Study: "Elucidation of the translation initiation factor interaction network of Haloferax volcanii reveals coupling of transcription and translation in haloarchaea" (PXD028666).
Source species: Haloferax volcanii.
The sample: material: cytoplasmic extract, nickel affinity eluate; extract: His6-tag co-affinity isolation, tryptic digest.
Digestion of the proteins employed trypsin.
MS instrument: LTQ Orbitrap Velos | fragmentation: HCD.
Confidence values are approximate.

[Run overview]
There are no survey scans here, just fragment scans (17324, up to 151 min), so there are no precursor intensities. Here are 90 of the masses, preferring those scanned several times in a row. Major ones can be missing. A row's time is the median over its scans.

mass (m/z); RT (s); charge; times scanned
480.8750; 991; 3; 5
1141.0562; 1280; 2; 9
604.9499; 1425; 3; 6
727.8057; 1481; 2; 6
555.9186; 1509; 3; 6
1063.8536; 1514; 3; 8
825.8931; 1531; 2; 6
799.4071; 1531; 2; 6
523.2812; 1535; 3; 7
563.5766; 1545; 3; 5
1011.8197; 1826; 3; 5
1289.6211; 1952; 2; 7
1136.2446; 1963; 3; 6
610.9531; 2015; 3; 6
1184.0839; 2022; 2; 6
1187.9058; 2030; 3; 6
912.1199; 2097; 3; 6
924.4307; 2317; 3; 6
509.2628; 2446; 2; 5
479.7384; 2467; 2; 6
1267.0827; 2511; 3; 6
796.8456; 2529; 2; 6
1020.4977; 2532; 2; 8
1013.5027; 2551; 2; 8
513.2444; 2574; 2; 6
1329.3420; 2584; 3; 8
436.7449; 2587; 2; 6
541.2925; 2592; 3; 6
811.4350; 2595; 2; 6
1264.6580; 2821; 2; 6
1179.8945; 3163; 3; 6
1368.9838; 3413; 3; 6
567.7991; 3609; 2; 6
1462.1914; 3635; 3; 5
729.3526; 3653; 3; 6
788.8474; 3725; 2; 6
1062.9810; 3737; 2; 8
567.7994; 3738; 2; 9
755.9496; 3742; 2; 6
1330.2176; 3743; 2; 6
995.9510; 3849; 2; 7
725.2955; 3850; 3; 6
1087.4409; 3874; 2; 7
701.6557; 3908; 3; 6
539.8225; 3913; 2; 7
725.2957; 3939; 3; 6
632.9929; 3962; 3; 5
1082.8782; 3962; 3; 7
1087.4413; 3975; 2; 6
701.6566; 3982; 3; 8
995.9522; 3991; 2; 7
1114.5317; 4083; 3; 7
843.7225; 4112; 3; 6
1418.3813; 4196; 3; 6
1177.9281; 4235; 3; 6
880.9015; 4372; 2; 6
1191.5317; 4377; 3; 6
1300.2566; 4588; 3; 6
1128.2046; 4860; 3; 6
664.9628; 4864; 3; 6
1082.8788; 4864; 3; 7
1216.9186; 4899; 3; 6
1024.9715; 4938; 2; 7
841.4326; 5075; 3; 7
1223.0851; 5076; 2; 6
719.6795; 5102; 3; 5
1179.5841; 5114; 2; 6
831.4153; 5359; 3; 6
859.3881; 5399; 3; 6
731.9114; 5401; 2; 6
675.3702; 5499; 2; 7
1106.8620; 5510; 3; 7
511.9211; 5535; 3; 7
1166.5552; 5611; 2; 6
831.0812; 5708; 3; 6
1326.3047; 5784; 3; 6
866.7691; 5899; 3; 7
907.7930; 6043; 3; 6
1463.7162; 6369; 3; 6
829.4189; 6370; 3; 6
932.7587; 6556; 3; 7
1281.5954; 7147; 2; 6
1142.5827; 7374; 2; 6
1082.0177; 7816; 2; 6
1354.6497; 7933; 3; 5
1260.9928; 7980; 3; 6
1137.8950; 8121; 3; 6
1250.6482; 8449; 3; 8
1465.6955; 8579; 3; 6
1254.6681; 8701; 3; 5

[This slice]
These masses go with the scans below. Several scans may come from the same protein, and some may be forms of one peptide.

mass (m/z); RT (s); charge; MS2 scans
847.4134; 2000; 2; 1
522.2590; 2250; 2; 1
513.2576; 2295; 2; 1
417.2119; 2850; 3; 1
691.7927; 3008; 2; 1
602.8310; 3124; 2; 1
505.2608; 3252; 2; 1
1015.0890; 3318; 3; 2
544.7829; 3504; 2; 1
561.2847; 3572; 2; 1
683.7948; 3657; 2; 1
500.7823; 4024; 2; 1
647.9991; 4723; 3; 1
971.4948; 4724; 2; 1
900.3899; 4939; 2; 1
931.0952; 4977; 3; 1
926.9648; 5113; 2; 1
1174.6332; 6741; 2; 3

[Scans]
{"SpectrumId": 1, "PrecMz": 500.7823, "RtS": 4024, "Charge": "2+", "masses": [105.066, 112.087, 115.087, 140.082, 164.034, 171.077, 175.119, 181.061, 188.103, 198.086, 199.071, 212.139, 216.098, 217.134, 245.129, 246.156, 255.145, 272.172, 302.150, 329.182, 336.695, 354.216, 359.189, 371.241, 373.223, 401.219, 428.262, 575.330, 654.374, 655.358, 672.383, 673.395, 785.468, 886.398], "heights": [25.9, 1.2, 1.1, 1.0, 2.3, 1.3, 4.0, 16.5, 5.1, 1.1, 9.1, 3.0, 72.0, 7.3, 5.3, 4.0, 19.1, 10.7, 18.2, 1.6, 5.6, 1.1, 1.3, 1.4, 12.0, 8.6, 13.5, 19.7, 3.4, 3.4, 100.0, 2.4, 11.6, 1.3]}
Annotation: 175.119 = y1 | 272.172 = y2 | 371.241 = y3 | 428.262 = y4 | 575.330 = y5 | 672.383 = y6 | 336.695 = y6++ | 785.468 = y7 | 216.098 = b2 | 329.182 = b3 | 255.145 = y2-NH3 | 354.216 = y3-NH3 | 655.358 = y6-NH3 | 198.086 = b2-H2O | 199.071 = b2-NH3 | 188.103 = a2 | 217.134 = internal-PF-CO | 245.129 = internal-PF | 302.150 = internal-PFG | 401.219 = internal-PFGV | 112.087 = R-NH3 immonium
Plausible peptides:
1. SQIPFGVPR 99%
From: HTR-like protein (FQA18_08190, A0A558GBG9)

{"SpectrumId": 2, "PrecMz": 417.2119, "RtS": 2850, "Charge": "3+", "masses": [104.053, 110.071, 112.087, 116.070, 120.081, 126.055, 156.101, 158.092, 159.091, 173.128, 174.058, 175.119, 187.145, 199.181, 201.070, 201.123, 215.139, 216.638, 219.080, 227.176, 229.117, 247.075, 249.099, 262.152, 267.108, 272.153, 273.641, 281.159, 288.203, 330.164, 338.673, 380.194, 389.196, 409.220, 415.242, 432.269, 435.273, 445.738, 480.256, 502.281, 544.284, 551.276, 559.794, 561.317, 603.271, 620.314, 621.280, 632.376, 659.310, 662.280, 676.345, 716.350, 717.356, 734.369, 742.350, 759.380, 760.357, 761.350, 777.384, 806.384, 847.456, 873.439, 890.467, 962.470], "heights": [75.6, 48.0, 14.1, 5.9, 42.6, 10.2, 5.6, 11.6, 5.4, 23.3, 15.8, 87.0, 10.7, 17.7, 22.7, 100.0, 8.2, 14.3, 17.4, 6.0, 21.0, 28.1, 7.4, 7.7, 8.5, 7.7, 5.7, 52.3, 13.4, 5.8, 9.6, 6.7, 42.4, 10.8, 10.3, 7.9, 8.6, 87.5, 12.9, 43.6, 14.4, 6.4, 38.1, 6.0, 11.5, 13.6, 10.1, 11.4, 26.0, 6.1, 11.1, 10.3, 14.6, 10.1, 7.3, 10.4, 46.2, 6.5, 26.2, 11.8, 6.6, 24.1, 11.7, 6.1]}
Annotation: 175.119 = y1 | 432.269 = y3 | 216.638 = y3++ | 561.317 = y4 | 281.159 = y4++ | 676.345 = y5 | 338.673 = y5++ | 777.384 = y6 | 389.196 = y6++ | 890.467 = y7 | 445.738 = y7++ | 502.281 = y8++ | 559.794 = y9++ | 247.075 = b2 | 158.092 = y1-NH3 | 415.242 = y3-NH3 | 544.284 = y4-NH3 | 272.153 = y4-H2O++ | 659.310 = y5-NH3 | 759.380 = y6-H2O | 760.357 = y6-NH3 | 380.194 = y6-H2O++ | 873.439 = y7-NH3 | 551.276 = y9-NH3++ | 219.080 = a2 | 187.145 = internal-LT-CO | 199.181 = internal-IL-CO | 201.123 = internal-DI-CO | 215.139 = internal-LT | 227.176 = internal-IL | 229.117 = internal-DI | 330.164 = internal-LTD | 104.053 = M immonium | 112.087 = R-NH3 immonium
Plausible peptides:
1. MDILTDETRR 99%
From: O-methyltransferase (FQA18_03810, A0A6C0UXE6)

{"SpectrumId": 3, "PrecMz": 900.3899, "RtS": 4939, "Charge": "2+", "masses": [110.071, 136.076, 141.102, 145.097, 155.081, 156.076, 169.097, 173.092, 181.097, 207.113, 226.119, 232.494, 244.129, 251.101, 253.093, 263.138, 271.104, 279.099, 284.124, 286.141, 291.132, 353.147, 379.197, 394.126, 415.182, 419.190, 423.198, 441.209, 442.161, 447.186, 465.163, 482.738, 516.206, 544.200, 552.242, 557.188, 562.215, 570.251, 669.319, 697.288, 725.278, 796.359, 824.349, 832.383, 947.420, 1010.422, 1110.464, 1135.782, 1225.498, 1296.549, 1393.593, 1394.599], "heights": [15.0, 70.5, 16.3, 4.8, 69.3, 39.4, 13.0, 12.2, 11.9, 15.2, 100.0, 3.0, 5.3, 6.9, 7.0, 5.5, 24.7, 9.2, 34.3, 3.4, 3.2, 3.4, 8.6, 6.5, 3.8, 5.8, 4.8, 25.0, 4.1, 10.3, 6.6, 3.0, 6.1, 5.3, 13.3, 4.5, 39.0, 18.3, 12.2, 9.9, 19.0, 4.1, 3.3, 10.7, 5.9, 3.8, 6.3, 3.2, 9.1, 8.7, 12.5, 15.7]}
Annotation: 156.076 = y1 | 271.104 = y2 | 441.209 = y4 | 570.251 = y5 | 669.319 = y6 | 832.383 = y7 | 1110.464 = y9 | 1225.498 = y10 | 1393.593 = y12 | 173.092 = b2 | 244.129 = b3 | 253.093 = y2-H2O | 423.198 = y4-H2O | 552.242 = y5-H2O | 155.081 = b2-H2O | 226.119 = b3-H2O | 145.097 = a2 | 141.102 = internal-PA-CO | 169.097 = internal-PA | 251.101 = internal-DY-CO | 263.138 = internal-YV | 279.099 = internal-DY | 284.124 = internal-PAD | 286.141 = internal-VEG | 394.126 = internal-DYD | 415.182 = internal-EGLD | 442.161 = internal-YDY | 447.186 = internal-YPAD | 465.163 = internal-ADYD | 557.188 = internal-DYDY | 562.215 = internal-PADYD | 725.278 = internal-PADYDY | 110.071 = H immonium | 136.076 = Y immonium | 1394.599 = y12 isotope
Plausible peptides:
1. ATAYPADYDYVEGLDH 99%
From: DUF309 domain-containing protein (FQA18_10130, A0A558GAH2)

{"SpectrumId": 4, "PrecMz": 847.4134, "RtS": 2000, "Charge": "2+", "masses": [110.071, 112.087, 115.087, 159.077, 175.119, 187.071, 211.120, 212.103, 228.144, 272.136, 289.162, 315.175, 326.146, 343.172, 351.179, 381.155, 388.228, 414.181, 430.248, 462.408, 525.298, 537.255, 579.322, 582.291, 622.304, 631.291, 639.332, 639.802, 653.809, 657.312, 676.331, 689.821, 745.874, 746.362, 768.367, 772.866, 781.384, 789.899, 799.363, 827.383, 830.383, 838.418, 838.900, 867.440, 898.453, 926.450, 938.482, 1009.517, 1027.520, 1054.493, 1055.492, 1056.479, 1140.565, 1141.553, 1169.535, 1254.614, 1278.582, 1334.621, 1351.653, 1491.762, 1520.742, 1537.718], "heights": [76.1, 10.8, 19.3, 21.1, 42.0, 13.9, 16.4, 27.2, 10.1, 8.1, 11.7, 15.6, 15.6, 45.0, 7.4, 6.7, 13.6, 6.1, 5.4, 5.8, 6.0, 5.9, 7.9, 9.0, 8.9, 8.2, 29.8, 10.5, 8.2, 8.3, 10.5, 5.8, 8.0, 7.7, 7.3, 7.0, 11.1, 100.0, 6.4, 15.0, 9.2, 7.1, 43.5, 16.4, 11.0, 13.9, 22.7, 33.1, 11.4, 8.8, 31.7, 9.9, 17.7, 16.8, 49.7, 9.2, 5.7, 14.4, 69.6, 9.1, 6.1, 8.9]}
Annotation: 175.119 = y1 | 289.162 = y2 | 388.228 = y3 | 639.332 = y5 | 768.367 = y6 | 867.440 = y7 | 938.482 = y8 | 1009.517 = y9 | 1140.565 = y10 | 1351.653 = y12 | 676.331 = y12++ | 789.899 = y14++ | 187.071 = b2 | 343.172 = b3 | 827.383 = b8 | 926.450 = b9 | 1055.492 = b10 | 1169.535 = b11 | 272.136 = y2-NH3 | 622.304 = y5-NH3 | 1334.621 = y12-NH3 | 745.874 = y13-NH3++ | 781.384 = y14-NH3++ | 326.146 = b3-NH3 | 159.077 = a2 | 315.175 = a3 | 898.453 = a9 | 838.900 = prec-NH3++ | 212.103 = internal-PN | 228.144 = internal-AR | 351.179 = internal-NHV | 381.155 = internal-ENH | 414.181 = internal-PNMA | 110.071 = H immonium | 112.087 = R-NH3 immonium
Plausible peptides:
1. DARPNMAAVENHVNR 75%
2. another sequence or form 25%

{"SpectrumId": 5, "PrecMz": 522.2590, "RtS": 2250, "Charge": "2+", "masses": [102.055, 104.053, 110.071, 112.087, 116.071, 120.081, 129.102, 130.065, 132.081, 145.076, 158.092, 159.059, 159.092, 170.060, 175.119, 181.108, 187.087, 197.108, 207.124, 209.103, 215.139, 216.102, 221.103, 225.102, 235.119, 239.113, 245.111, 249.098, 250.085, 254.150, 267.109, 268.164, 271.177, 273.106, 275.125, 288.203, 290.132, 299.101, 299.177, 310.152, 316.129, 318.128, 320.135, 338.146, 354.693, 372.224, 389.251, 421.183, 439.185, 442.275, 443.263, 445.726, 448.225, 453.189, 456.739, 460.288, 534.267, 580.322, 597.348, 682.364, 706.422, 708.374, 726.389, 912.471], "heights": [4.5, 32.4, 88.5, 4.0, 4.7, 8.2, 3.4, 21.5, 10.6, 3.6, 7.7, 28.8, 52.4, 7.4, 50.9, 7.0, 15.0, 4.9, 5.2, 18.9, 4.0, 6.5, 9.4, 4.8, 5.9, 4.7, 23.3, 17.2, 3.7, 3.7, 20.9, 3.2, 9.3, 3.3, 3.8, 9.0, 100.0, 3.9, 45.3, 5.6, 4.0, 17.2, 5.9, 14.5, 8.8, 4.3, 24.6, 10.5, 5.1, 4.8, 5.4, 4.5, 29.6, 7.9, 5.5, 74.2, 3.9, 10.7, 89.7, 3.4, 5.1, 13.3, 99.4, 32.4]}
Annotation: 175.119 = y1 | 288.203 = y2 | 389.251 = y3 | 460.288 = y4 | 597.348 = y5 | 299.177 = y5++ | 726.389 = y6 | 912.471 = y7 | 456.739 = y7++ | 318.128 = b2 | 158.092 = y1-NH3 | 271.177 = y2-NH3 | 372.224 = y3-NH3 | 442.275 = y4-H2O | 443.263 = y4-NH3 | 580.322 = y5-NH3 | 708.374 = y6-H2O | 354.693 = y6-H2O++ | 448.225 = y7-NH3++ | 290.132 = a2 | 181.108 = internal-HA-CO | 209.103 = internal-HA | 215.139 = internal-TL | 239.113 = internal-EH-CO | 249.098 = internal-EH-H2O | 267.109 = internal-EH | 310.152 = internal-HAT | 316.129 = internal-WE | 320.135 = internal-EHA-H2O | 338.146 = internal-EHA | 453.189 = internal-WEH | 102.055 = E immonium | 104.053 = M immonium | 110.071 = H immonium | 112.087 = R-NH3 immonium | 159.092 = W immonium
Plausible peptides:
1. MWEHATLR 99%
From: DUF309 domain-containing protein (FQA18_10130, A0A558GAH2)

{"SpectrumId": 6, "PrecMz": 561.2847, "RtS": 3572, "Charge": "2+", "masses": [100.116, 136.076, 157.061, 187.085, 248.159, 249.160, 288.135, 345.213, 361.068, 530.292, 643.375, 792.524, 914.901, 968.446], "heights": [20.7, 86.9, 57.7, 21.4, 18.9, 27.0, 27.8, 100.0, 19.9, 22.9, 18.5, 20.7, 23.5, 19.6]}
Annotation: 248.159 = y2 | 345.213 = y3 | 530.292 = y5 | 643.375 = y6 | 288.135 = a2 | 136.076 = Y immonium
Plausible peptides:
1. EWYLGQPTK 99%
From: HTR-like protein (FQA18_08190, A0A558GBG9)

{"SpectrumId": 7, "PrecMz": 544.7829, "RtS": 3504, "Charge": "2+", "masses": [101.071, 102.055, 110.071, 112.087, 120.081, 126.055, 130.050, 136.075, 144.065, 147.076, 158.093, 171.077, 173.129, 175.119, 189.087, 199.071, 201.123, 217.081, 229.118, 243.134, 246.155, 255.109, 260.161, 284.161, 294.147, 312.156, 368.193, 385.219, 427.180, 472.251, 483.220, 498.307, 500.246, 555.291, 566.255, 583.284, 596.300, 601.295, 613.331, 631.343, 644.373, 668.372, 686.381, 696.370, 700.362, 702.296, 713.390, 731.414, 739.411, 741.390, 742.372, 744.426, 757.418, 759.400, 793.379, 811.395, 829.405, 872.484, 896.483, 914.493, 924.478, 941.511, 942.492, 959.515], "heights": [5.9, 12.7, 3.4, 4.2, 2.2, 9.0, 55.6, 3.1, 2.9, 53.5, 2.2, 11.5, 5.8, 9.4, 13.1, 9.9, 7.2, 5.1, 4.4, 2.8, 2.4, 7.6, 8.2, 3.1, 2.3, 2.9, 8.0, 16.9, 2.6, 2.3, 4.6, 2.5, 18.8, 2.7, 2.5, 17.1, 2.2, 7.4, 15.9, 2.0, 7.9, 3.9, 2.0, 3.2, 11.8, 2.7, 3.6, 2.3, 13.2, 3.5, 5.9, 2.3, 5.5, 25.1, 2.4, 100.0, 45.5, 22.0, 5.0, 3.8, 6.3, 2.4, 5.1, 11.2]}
Annotation: 147.076 = y1 | 260.161 = y2 | 644.373 = y5 | 759.400 = y6 | 872.484 = y7 | 959.515 = y8 | 217.081 = b2 | 601.295 = b5 | 829.405 = b7 | 942.492 = b8 | 130.050 = y1-NH3 | 243.134 = y2-NH3 | 741.390 = y6-H2O | 742.372 = y6-NH3 | 941.511 = y8-H2O | 199.071 = b2-H2O | 312.156 = b3-H2O | 427.180 = b4-H2O | 583.284 = b5-H2O | 696.370 = b6-H2O | 811.395 = b7-H2O | 924.478 = b8-H2O | 102.055 = a1 | 189.087 = a2 | 914.493 = a8 | 173.129 = internal-SI-CO | 201.123 = internal-SI | 229.118 = internal-ID | 385.219 = internal-IDR | 472.251 = internal-SIDR | 498.307 = internal-IDRL | 500.246 = internal-DRLD | 101.071 = Q immonium | 112.087 = R-NH3 immonium
Plausible peptides:
1. ESIDRLDLQ 99%
From: L-lactate dehydrogenase (JK351_05490, A0A8T5CVU0)

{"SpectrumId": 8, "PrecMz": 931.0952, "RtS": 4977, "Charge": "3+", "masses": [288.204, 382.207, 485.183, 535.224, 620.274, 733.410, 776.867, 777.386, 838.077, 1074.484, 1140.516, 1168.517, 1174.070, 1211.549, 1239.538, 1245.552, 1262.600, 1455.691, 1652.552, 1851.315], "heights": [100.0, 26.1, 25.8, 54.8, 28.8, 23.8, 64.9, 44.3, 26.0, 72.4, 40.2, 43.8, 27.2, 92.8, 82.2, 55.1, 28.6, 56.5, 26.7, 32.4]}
Annotation: 288.204 = y2 | 1074.484 = y9 | 1245.552 = y11 | 1455.691 = y13 | 776.867 = y14++ | 535.224 = b9++ | 1168.517 = b10 | 1239.538 = b11 | 620.274 = b11++ | 1140.516 = a10 | 1211.549 = a11 | 382.207 = internal-PLGN
Plausible peptides:
1. MDEHTRDPSVAPPLGNPTGWDDDLR 90%
From: DUF309 domain-containing protein (FQA18_10130, A0A558GAH2)

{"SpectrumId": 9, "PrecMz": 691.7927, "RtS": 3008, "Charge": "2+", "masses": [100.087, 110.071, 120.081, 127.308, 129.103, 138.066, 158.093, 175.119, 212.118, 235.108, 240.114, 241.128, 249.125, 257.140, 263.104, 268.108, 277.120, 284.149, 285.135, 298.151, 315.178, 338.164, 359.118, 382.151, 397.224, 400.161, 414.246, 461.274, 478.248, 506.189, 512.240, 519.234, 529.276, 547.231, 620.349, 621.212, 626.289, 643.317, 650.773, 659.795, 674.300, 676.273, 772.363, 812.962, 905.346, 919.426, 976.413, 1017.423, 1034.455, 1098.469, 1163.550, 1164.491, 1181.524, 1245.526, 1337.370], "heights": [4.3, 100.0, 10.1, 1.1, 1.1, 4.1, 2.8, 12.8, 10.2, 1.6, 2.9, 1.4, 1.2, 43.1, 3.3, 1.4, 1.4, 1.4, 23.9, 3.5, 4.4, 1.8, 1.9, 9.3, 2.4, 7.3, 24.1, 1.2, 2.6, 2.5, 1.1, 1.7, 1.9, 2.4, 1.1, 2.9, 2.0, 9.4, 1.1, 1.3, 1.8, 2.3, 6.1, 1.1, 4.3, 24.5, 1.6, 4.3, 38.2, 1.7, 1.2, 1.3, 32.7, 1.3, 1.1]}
Annotation: 175.119 = y1 | 478.248 = y4 | 1245.526 = y10 | 285.135 = b2 | 400.161 = b3 | 547.231 = b4 | 676.273 = b5 | 905.346 = b7 | 158.093 = y1-NH3 | 315.178 = y3-CH4SO | 414.246 = y4-CH4SO | 529.276 = y5-CH4SO | 643.317 = y6-CH4SO | 772.363 = y7-CH4SO | 919.426 = y8-CH4SO | 1034.455 = y9-CH4SO | 1181.524 = y10-CH4SO | 382.151 = b3-H2O | 257.140 = a2 | 519.234 = a4 | 659.795 = prec-CH4SO++ | 235.108 = internal-FD-CO | 249.125 = internal-FE-CO | 263.104 = internal-FD | 277.120 = internal-FE | 359.118 = internal-END | 506.189 = internal-DFEN | 110.071 = H immonium | 120.081 = F immonium
Plausible peptides:
1. HFDFENDVGM[Oxidation]R 99%
From: DUF309 domain-containing protein (FQA18_10130, A0A558GAH2)

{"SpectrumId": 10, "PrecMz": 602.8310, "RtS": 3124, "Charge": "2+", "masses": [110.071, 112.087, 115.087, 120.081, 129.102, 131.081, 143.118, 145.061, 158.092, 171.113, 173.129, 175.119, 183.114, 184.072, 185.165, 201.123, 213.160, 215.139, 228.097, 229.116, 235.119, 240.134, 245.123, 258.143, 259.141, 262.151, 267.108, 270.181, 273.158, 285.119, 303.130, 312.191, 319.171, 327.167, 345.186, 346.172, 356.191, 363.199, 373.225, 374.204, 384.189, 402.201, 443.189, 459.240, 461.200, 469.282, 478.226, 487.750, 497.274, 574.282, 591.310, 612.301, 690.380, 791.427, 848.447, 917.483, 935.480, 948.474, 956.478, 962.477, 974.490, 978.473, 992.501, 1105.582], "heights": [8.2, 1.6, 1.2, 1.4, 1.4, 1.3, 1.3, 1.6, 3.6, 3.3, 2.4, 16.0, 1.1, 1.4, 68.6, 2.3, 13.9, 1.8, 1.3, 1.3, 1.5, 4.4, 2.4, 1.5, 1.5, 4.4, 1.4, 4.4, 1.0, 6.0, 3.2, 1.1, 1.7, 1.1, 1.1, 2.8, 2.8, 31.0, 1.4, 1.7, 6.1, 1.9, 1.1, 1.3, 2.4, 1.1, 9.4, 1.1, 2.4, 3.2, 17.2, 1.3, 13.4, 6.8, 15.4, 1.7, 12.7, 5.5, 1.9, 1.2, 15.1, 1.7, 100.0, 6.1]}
Annotation: 175.119 = y1 | 262.151 = y2 | 363.199 = y3 | 478.226 = y4 | 591.310 = y5 | 690.380 = y6 | 791.427 = y7 | 848.447 = y8 | 935.480 = y9 | 992.501 = y10 | 1105.582 = y11 | 213.160 = b2 | 270.181 = b3 | 158.092 = y1-NH3 | 245.123 = y2-NH3 | 345.186 = y3-H2O | 346.172 = y3-NH3 | 461.200 = y4-NH3 | 574.282 = y5-NH3 | 459.240 = y9-H2O++ | 974.490 = y10-H2O | 487.750 = y10-H2O++ | 497.274 = b6-H2O | 185.165 = a2 | 143.118 = internal-IG-CO | 145.061 = internal-GS | 171.113 = internal-IG | 173.129 = internal-TV-CO | 183.114 = internal-TV-H2O | 201.123 = internal-TV | 229.116 = internal-LD | 240.134 = internal-IGS-H2O | 258.143 = internal-IGS | 303.130 = internal-GSGT | 112.087 = R-NH3 immonium
Plausible peptides:
1. VIGSGTVLDTSR 99%
From: L-lactate dehydrogenase (JK351_05490, A0A8T5CVU0)

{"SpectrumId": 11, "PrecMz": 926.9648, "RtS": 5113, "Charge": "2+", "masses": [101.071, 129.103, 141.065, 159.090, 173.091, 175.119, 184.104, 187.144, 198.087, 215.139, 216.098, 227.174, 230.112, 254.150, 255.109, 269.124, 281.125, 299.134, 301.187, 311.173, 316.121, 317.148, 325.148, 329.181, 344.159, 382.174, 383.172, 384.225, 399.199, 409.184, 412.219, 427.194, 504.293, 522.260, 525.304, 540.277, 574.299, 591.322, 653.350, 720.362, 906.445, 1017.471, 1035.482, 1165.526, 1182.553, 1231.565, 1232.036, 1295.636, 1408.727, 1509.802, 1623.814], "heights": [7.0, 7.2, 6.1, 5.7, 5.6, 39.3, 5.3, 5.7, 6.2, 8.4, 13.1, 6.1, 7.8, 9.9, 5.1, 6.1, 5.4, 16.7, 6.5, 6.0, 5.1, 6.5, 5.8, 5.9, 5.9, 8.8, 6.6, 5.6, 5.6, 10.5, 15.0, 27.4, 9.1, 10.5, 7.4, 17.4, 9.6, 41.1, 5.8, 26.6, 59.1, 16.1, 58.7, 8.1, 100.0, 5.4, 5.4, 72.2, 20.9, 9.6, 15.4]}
Annotation: 175.119 = y1 | 504.293 = y5 | 591.322 = y6 | 720.362 = y7 | 906.445 = y8 | 1035.482 = y9 | 1182.553 = y10 | 1295.636 = y11 | 1408.727 = y12 | 1623.814 = y15 | 230.112 = b3 | 344.159 = b5 | 574.299 = y6-NH3 | 1017.471 = y9-H2O | 1165.526 = y10-NH3 | 269.124 = b4-H2O | 427.194 = b6-H2O | 540.277 = b7-H2O | 101.071 = a2 | 173.091 = internal-AT | 187.144 = internal-TL-CO | 198.087 = internal-TGG-H2O | 215.139 = internal-TL | 216.098 = internal-TGG | 227.174 = internal-LL | 317.148 = internal-TGGT | 329.181 = internal-GGTL | 159.090 = W immonium
Plausible peptides:
1. GATGGTLLFEWESGGSKR 99%
From: HTR-like protein (FQA18_08190, A0A558GBG9)

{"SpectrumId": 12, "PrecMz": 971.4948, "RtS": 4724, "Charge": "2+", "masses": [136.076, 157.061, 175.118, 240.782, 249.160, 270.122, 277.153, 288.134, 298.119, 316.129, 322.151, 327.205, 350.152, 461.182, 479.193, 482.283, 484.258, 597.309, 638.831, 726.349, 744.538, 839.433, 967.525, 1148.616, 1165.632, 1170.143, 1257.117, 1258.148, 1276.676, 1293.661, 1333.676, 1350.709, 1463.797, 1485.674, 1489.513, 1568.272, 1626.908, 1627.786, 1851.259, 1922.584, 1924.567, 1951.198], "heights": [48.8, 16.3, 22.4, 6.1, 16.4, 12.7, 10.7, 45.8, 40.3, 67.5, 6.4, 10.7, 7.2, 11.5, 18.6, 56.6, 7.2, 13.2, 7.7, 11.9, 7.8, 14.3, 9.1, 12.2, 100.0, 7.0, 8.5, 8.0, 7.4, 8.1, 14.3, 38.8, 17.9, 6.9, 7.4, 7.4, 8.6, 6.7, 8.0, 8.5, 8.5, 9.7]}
Relative to scan 6, the neutral mass is about 820.42 Da heavier. Shifted by that mass: that scan's y3 to 1165.632 (y10 here), y5 to 1350.709 (y12 here), y6 to 1463.797 (y13 here).
Annotation: 175.118 = y1 | 482.283 = y4 | 597.309 = y5 | 726.349 = y6 | 839.433 = y7 | 967.525 = y8 | 1165.632 = y10 | 1350.709 = y12 | 1463.797 = y13 | 316.129 = b2 | 479.193 = b3 | 1148.616 = y10-NH3 | 1276.676 = y11-NH3 | 638.831 = y11-NH3++ | 1333.676 = y12-NH3 | 298.119 = b2-H2O | 461.182 = b3-H2O | 288.134 = a2 | 249.160 = internal-YL-CO | 277.153 = internal-YL | 327.205 = internal-PTK | 350.152 = internal-WY | 136.076 = Y immonium
Plausible peptides:
1. EWYLGQPTKLEDLGHR 99%
From: HTR-like protein (FQA18_08190, A0A558GBG9)

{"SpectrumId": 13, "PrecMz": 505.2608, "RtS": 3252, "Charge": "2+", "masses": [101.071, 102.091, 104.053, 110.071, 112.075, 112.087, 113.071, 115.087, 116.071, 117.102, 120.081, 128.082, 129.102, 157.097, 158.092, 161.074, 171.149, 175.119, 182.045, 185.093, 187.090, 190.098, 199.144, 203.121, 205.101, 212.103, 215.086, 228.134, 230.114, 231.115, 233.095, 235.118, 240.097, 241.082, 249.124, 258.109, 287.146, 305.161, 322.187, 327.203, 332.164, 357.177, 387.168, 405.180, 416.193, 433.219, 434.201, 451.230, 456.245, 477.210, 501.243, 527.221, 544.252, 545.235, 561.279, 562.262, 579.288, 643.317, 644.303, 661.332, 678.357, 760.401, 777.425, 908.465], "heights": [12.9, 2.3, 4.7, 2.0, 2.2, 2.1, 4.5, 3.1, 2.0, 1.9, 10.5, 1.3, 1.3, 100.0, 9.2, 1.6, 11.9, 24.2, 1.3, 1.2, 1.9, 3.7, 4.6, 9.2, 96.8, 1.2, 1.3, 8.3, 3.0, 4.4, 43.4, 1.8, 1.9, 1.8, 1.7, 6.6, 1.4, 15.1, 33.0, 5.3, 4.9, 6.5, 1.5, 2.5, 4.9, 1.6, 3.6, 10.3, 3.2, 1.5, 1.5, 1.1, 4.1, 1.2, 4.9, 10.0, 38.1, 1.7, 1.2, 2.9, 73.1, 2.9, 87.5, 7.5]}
Annotation: 175.119 = y1 | 322.187 = y2 | 451.230 = y3 | 579.288 = y4 | 678.357 = y5 | 777.425 = y6 | 908.465 = y7 | 233.095 = b2 | 332.164 = b3 | 158.092 = y1-NH3 | 305.161 = y2-NH3 | 433.219 = y3-H2O | 434.201 = y3-NH3 | 561.279 = y4-H2O | 562.262 = y4-NH3 | 661.332 = y5-NH3 | 760.401 = y6-NH3 | 215.086 = b2-H2O | 205.101 = a2 | 171.149 = internal-VV-CO | 199.144 = internal-VV | 203.121 = internal-MV-CO | 228.134 = internal-VQ | 230.114 = internal-QE-CO | 231.115 = internal-MV | 240.097 = internal-QE-H2O | 258.109 = internal-QE | 327.203 = internal-VVQ | 357.177 = internal-VQE | 387.168 = internal-QEF-H2O | 405.180 = internal-QEF | 456.245 = internal-VVQE | 101.071 = Q immonium | 104.053 = M immonium | 112.087 = R-NH3 immonium | 120.081 = F immonium
Plausible peptides:
1. TMVVQEFR 99%
From: HTR-like protein (FQA18_08190, A0A558GBG9)

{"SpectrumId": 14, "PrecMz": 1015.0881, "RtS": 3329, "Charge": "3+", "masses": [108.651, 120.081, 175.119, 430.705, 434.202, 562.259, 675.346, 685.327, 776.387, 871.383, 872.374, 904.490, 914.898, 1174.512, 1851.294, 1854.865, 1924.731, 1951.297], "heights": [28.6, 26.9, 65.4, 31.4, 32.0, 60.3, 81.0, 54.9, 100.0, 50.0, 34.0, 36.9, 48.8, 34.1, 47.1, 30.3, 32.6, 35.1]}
Annotation: no ion series assigned
Plausible peptides: none found

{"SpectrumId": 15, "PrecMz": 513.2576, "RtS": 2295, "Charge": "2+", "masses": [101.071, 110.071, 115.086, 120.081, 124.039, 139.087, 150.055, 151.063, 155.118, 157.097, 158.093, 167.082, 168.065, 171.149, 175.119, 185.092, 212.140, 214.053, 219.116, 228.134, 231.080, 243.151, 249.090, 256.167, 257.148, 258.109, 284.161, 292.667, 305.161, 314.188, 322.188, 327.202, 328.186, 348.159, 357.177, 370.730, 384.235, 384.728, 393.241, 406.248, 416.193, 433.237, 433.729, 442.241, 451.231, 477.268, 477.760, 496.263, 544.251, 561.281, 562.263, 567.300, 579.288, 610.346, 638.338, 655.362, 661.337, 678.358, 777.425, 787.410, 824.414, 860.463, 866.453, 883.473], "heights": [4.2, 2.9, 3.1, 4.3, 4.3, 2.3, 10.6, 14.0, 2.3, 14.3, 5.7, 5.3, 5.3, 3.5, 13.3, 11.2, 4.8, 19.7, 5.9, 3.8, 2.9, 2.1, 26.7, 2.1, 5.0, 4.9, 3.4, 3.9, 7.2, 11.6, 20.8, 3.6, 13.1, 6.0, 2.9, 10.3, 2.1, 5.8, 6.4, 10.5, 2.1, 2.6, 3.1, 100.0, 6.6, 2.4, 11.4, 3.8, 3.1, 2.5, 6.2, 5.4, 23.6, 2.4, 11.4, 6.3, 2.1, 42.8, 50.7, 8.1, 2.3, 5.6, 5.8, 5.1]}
Relative to scan 13, the neutral mass is about 15.99 Da heavier. Recurring here: scan 13's y1, y2, y3, y4, y5 and y6. Moved by the same mass: that scan's b2 to 249.090, b3 to 348.159.
Annotation: 175.119 = y1 | 322.188 = y2 | 451.231 = y3 | 579.288 = y4 | 678.358 = y5 | 777.425 = y6 | 249.090 = b2 | 348.159 = b3 | 158.093 = y1-NH3 | 305.161 = y2-NH3 | 561.281 = y4-H2O | 562.263 = y4-NH3 | 661.337 = y5-NH3 | 860.463 = y7-CH4SO | 185.092 = b2-CH4SO | 231.080 = b2-H2O | 284.161 = b3-CH4SO | 327.202 = internal-VVQ | 357.177 = internal-VQE | 101.071 = Q immonium | 120.081 = F immonium
Plausible peptides:
1. TM[Oxidation]VVQEFR 99%
From: HTR-like protein (FQA18_08190, A0A558GBG9)

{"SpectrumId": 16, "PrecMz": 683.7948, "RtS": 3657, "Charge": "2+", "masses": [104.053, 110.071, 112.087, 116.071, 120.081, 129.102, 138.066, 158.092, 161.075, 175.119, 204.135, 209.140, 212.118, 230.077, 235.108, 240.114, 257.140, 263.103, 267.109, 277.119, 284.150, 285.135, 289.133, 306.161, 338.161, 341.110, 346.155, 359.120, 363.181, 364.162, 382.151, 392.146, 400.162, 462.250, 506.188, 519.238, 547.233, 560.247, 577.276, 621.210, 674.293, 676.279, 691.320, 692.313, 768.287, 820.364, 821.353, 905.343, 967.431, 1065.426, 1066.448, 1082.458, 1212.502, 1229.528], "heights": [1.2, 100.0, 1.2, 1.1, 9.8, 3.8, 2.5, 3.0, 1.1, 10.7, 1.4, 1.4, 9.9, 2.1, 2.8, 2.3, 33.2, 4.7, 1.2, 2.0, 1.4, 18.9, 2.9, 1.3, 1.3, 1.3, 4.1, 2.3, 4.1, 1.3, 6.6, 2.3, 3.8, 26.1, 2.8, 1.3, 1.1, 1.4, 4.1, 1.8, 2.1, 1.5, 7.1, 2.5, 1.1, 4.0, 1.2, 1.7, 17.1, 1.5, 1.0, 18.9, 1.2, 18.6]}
Against scan 9, the neutral mass is about 16.00 Da lighter. The peaks in common include scan 9's b2, b3, b4, b5, b7 and y1. Moved by the same mass: scan 9's y4 to 462.250, y10 to 1229.528.
Annotation: 175.119 = y1 | 306.161 = y2 | 363.181 = y3 | 462.250 = y4 | 577.276 = y5 | 691.320 = y6 | 820.364 = y7 | 967.431 = y8 | 1082.458 = y9 | 1229.528 = y10 | 285.135 = b2 | 400.162 = b3 | 547.233 = b4 | 676.279 = b5 | 905.343 = b7 | 158.092 = y1-NH3 | 289.133 = y2-NH3 | 346.155 = y3-NH3 | 560.247 = y5-NH3 | 674.293 = y6-NH3 | 1065.426 = y9-NH3 | 1212.502 = y10-NH3 | 382.151 = b3-H2O | 257.140 = a2 | 519.238 = a4 | 230.077 = internal-ND | 235.108 = internal-FD-CO | 263.103 = internal-FD | 277.119 = internal-FE | 341.110 = internal-END-H2O | 359.120 = internal-END | 392.146 = internal-DFE | 506.188 = internal-DFEN | 104.053 = M immonium | 110.071 = H immonium | 112.087 = R-NH3 immonium | 120.081 = F immonium
Plausible peptides:
1. HFDFENDVGMR 99%
From: DUF309 domain-containing protein (FQA18_10130, A0A558GAH2)

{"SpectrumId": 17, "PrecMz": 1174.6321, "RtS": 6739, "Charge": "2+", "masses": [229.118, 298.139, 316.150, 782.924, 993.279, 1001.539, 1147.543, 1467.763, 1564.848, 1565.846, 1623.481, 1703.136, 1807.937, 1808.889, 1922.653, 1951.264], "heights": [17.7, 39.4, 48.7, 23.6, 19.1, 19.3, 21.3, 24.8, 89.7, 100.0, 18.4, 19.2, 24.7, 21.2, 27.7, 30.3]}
Annotation: 1001.539 = y11 | 1564.848 = y17 | 782.924 = y17++ | 229.118 = b2 | 316.150 = b3 | 298.139 = b3-H2O | 1565.846 = y17 isotope
Plausible peptides:
1. LDSIIGGGAPPGNVVLLAGESGAGAR 60%
2. another sequence or form 40%
From: HTR-like protein (FQA18_08190, A0A558GBG9), if the peptide is right

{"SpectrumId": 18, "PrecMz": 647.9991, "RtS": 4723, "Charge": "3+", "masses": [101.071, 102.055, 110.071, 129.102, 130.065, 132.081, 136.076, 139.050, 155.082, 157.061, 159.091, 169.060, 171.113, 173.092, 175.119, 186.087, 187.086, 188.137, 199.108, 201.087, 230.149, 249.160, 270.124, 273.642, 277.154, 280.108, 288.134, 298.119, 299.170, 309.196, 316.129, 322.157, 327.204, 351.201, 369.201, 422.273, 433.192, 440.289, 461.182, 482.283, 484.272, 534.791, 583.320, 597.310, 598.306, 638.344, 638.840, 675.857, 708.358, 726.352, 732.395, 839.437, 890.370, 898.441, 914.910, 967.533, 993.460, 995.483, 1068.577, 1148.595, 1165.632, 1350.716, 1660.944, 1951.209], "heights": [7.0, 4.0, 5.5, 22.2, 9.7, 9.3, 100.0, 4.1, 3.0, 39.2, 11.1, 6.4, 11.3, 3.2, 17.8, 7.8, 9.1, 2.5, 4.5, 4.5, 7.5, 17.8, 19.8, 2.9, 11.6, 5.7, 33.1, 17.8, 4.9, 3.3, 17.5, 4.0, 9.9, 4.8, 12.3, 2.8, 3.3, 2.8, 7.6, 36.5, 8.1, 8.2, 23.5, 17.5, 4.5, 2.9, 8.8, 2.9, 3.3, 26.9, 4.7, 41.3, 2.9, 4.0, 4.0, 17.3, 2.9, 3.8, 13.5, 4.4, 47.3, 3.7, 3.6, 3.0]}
The same neutral mass as scan 12, at another charge and at about the same time. The peaks in common include that scan's y1, y4, y5, y6, y7, y8, y10 and y12.
Annotation: 175.119 = y1 | 369.201 = y3 | 482.283 = y4 | 597.310 = y5 | 726.352 = y6 | 839.437 = y7 | 967.533 = y8 | 484.272 = y8++ | 1068.577 = y9 | 534.791 = y9++ | 1165.632 = y10 | 583.320 = y10++ | 1350.716 = y12 | 675.857 = y12++ | 732.395 = y13++ | 316.129 = b2 | 1148.595 = y10-NH3 | 638.344 = y11-H2O++ | 638.840 = y11-NH3++ | 298.119 = b2-H2O | 461.182 = b3-H2O | 102.055 = a1 | 288.134 = a2 | 171.113 = internal-LG | 186.087 = internal-GQ | 199.108 = internal-PT | 230.149 = internal-TK | 249.160 = internal-YL-CO | 277.154 = internal-YL | 299.170 = internal-LGQ | 327.204 = internal-PTK | 440.289 = internal-PTKL | 101.071 = Q immonium | 110.071 = H immonium | 136.076 = Y immonium | 159.091 = W immonium
Plausible peptides:
1. EWYLGQPTKLEDLGHR 99%
From: HTR-like protein (FQA18_08190, A0A558GBG9)

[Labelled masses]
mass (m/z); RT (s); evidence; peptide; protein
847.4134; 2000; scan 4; DARPNMAAVENHVNR (uncertain); -
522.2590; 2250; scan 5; MWEHATLR; DUF309 domain-containing protein (A0A558GAH2)
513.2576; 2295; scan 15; TM[Oxidation]VVQEFR; HTR-like protein (A0A558GBG9)
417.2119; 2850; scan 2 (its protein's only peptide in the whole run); MDILTDETRR; O-methyltransferase (A0A6C0UXE6) (rests on one peptide)
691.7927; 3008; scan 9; HFDFENDVGM[Oxidation]R; DUF309 domain-containing protein (A0A558GAH2)
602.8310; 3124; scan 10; VIGSGTVLDTSR; L-lactate dehydrogenase (A0A8T5CVU0)
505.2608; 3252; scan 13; TMVVQEFR; HTR-like protein (A0A558GBG9)
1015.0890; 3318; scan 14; unknown; -
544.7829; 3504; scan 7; ESIDRLDLQ; L-lactate dehydrogenase (A0A8T5CVU0)
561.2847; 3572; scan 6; EWYLGQPTK; HTR-like protein (A0A558GBG9)
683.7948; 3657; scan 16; HFDFENDVGMR; DUF309 domain-containing protein (A0A558GAH2)
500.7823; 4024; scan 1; SQIPFGVPR; HTR-like protein (A0A558GBG9)
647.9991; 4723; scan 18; EWYLGQPTKLEDLGHR; HTR-like protein (A0A558GBG9)
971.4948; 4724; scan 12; EWYLGQPTKLEDLGHR; HTR-like protein (A0A558GBG9)
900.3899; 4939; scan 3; ATAYPADYDYVEGLDH; DUF309 domain-containing protein (A0A558GAH2)
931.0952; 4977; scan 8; MDEHTRDPSVAPPLGNPTGWDDDLR; DUF309 domain-containing protein (A0A558GAH2)
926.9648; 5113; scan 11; GATGGTLLFEWESGGSKR; HTR-like protein (A0A558GBG9)
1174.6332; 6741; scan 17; LDSIIGGGAPPGNVVLLAGESGAGAR (uncertain); HTR-like protein (A0A558GBG9), if the peptide is right

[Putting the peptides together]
- Scans 1, 6, 11, 12, 13, 15 and 18: 5 peptides of HTR-like protein (FQA18_08190, A0A558GBG9). These scans cover residues 2-10, 123-138, 219-236 and 239-246 of its 278 residues. Scan 17 may belong here too.
- Scans 3, 5, 8, 9 and 16: 4 peptides of DUF309 domain-containing protein (FQA18_10130, A0A558GAH2). These scans cover residues 1-33, 85-95 and 146-161 of its 161 residues.
- Scans 7 and 10: 2 peptides of L-lactate dehydrogenase (JK351_05490, A0A8T5CVU0). These scans cover residues 146-157 and 312-320 of its 320 residues.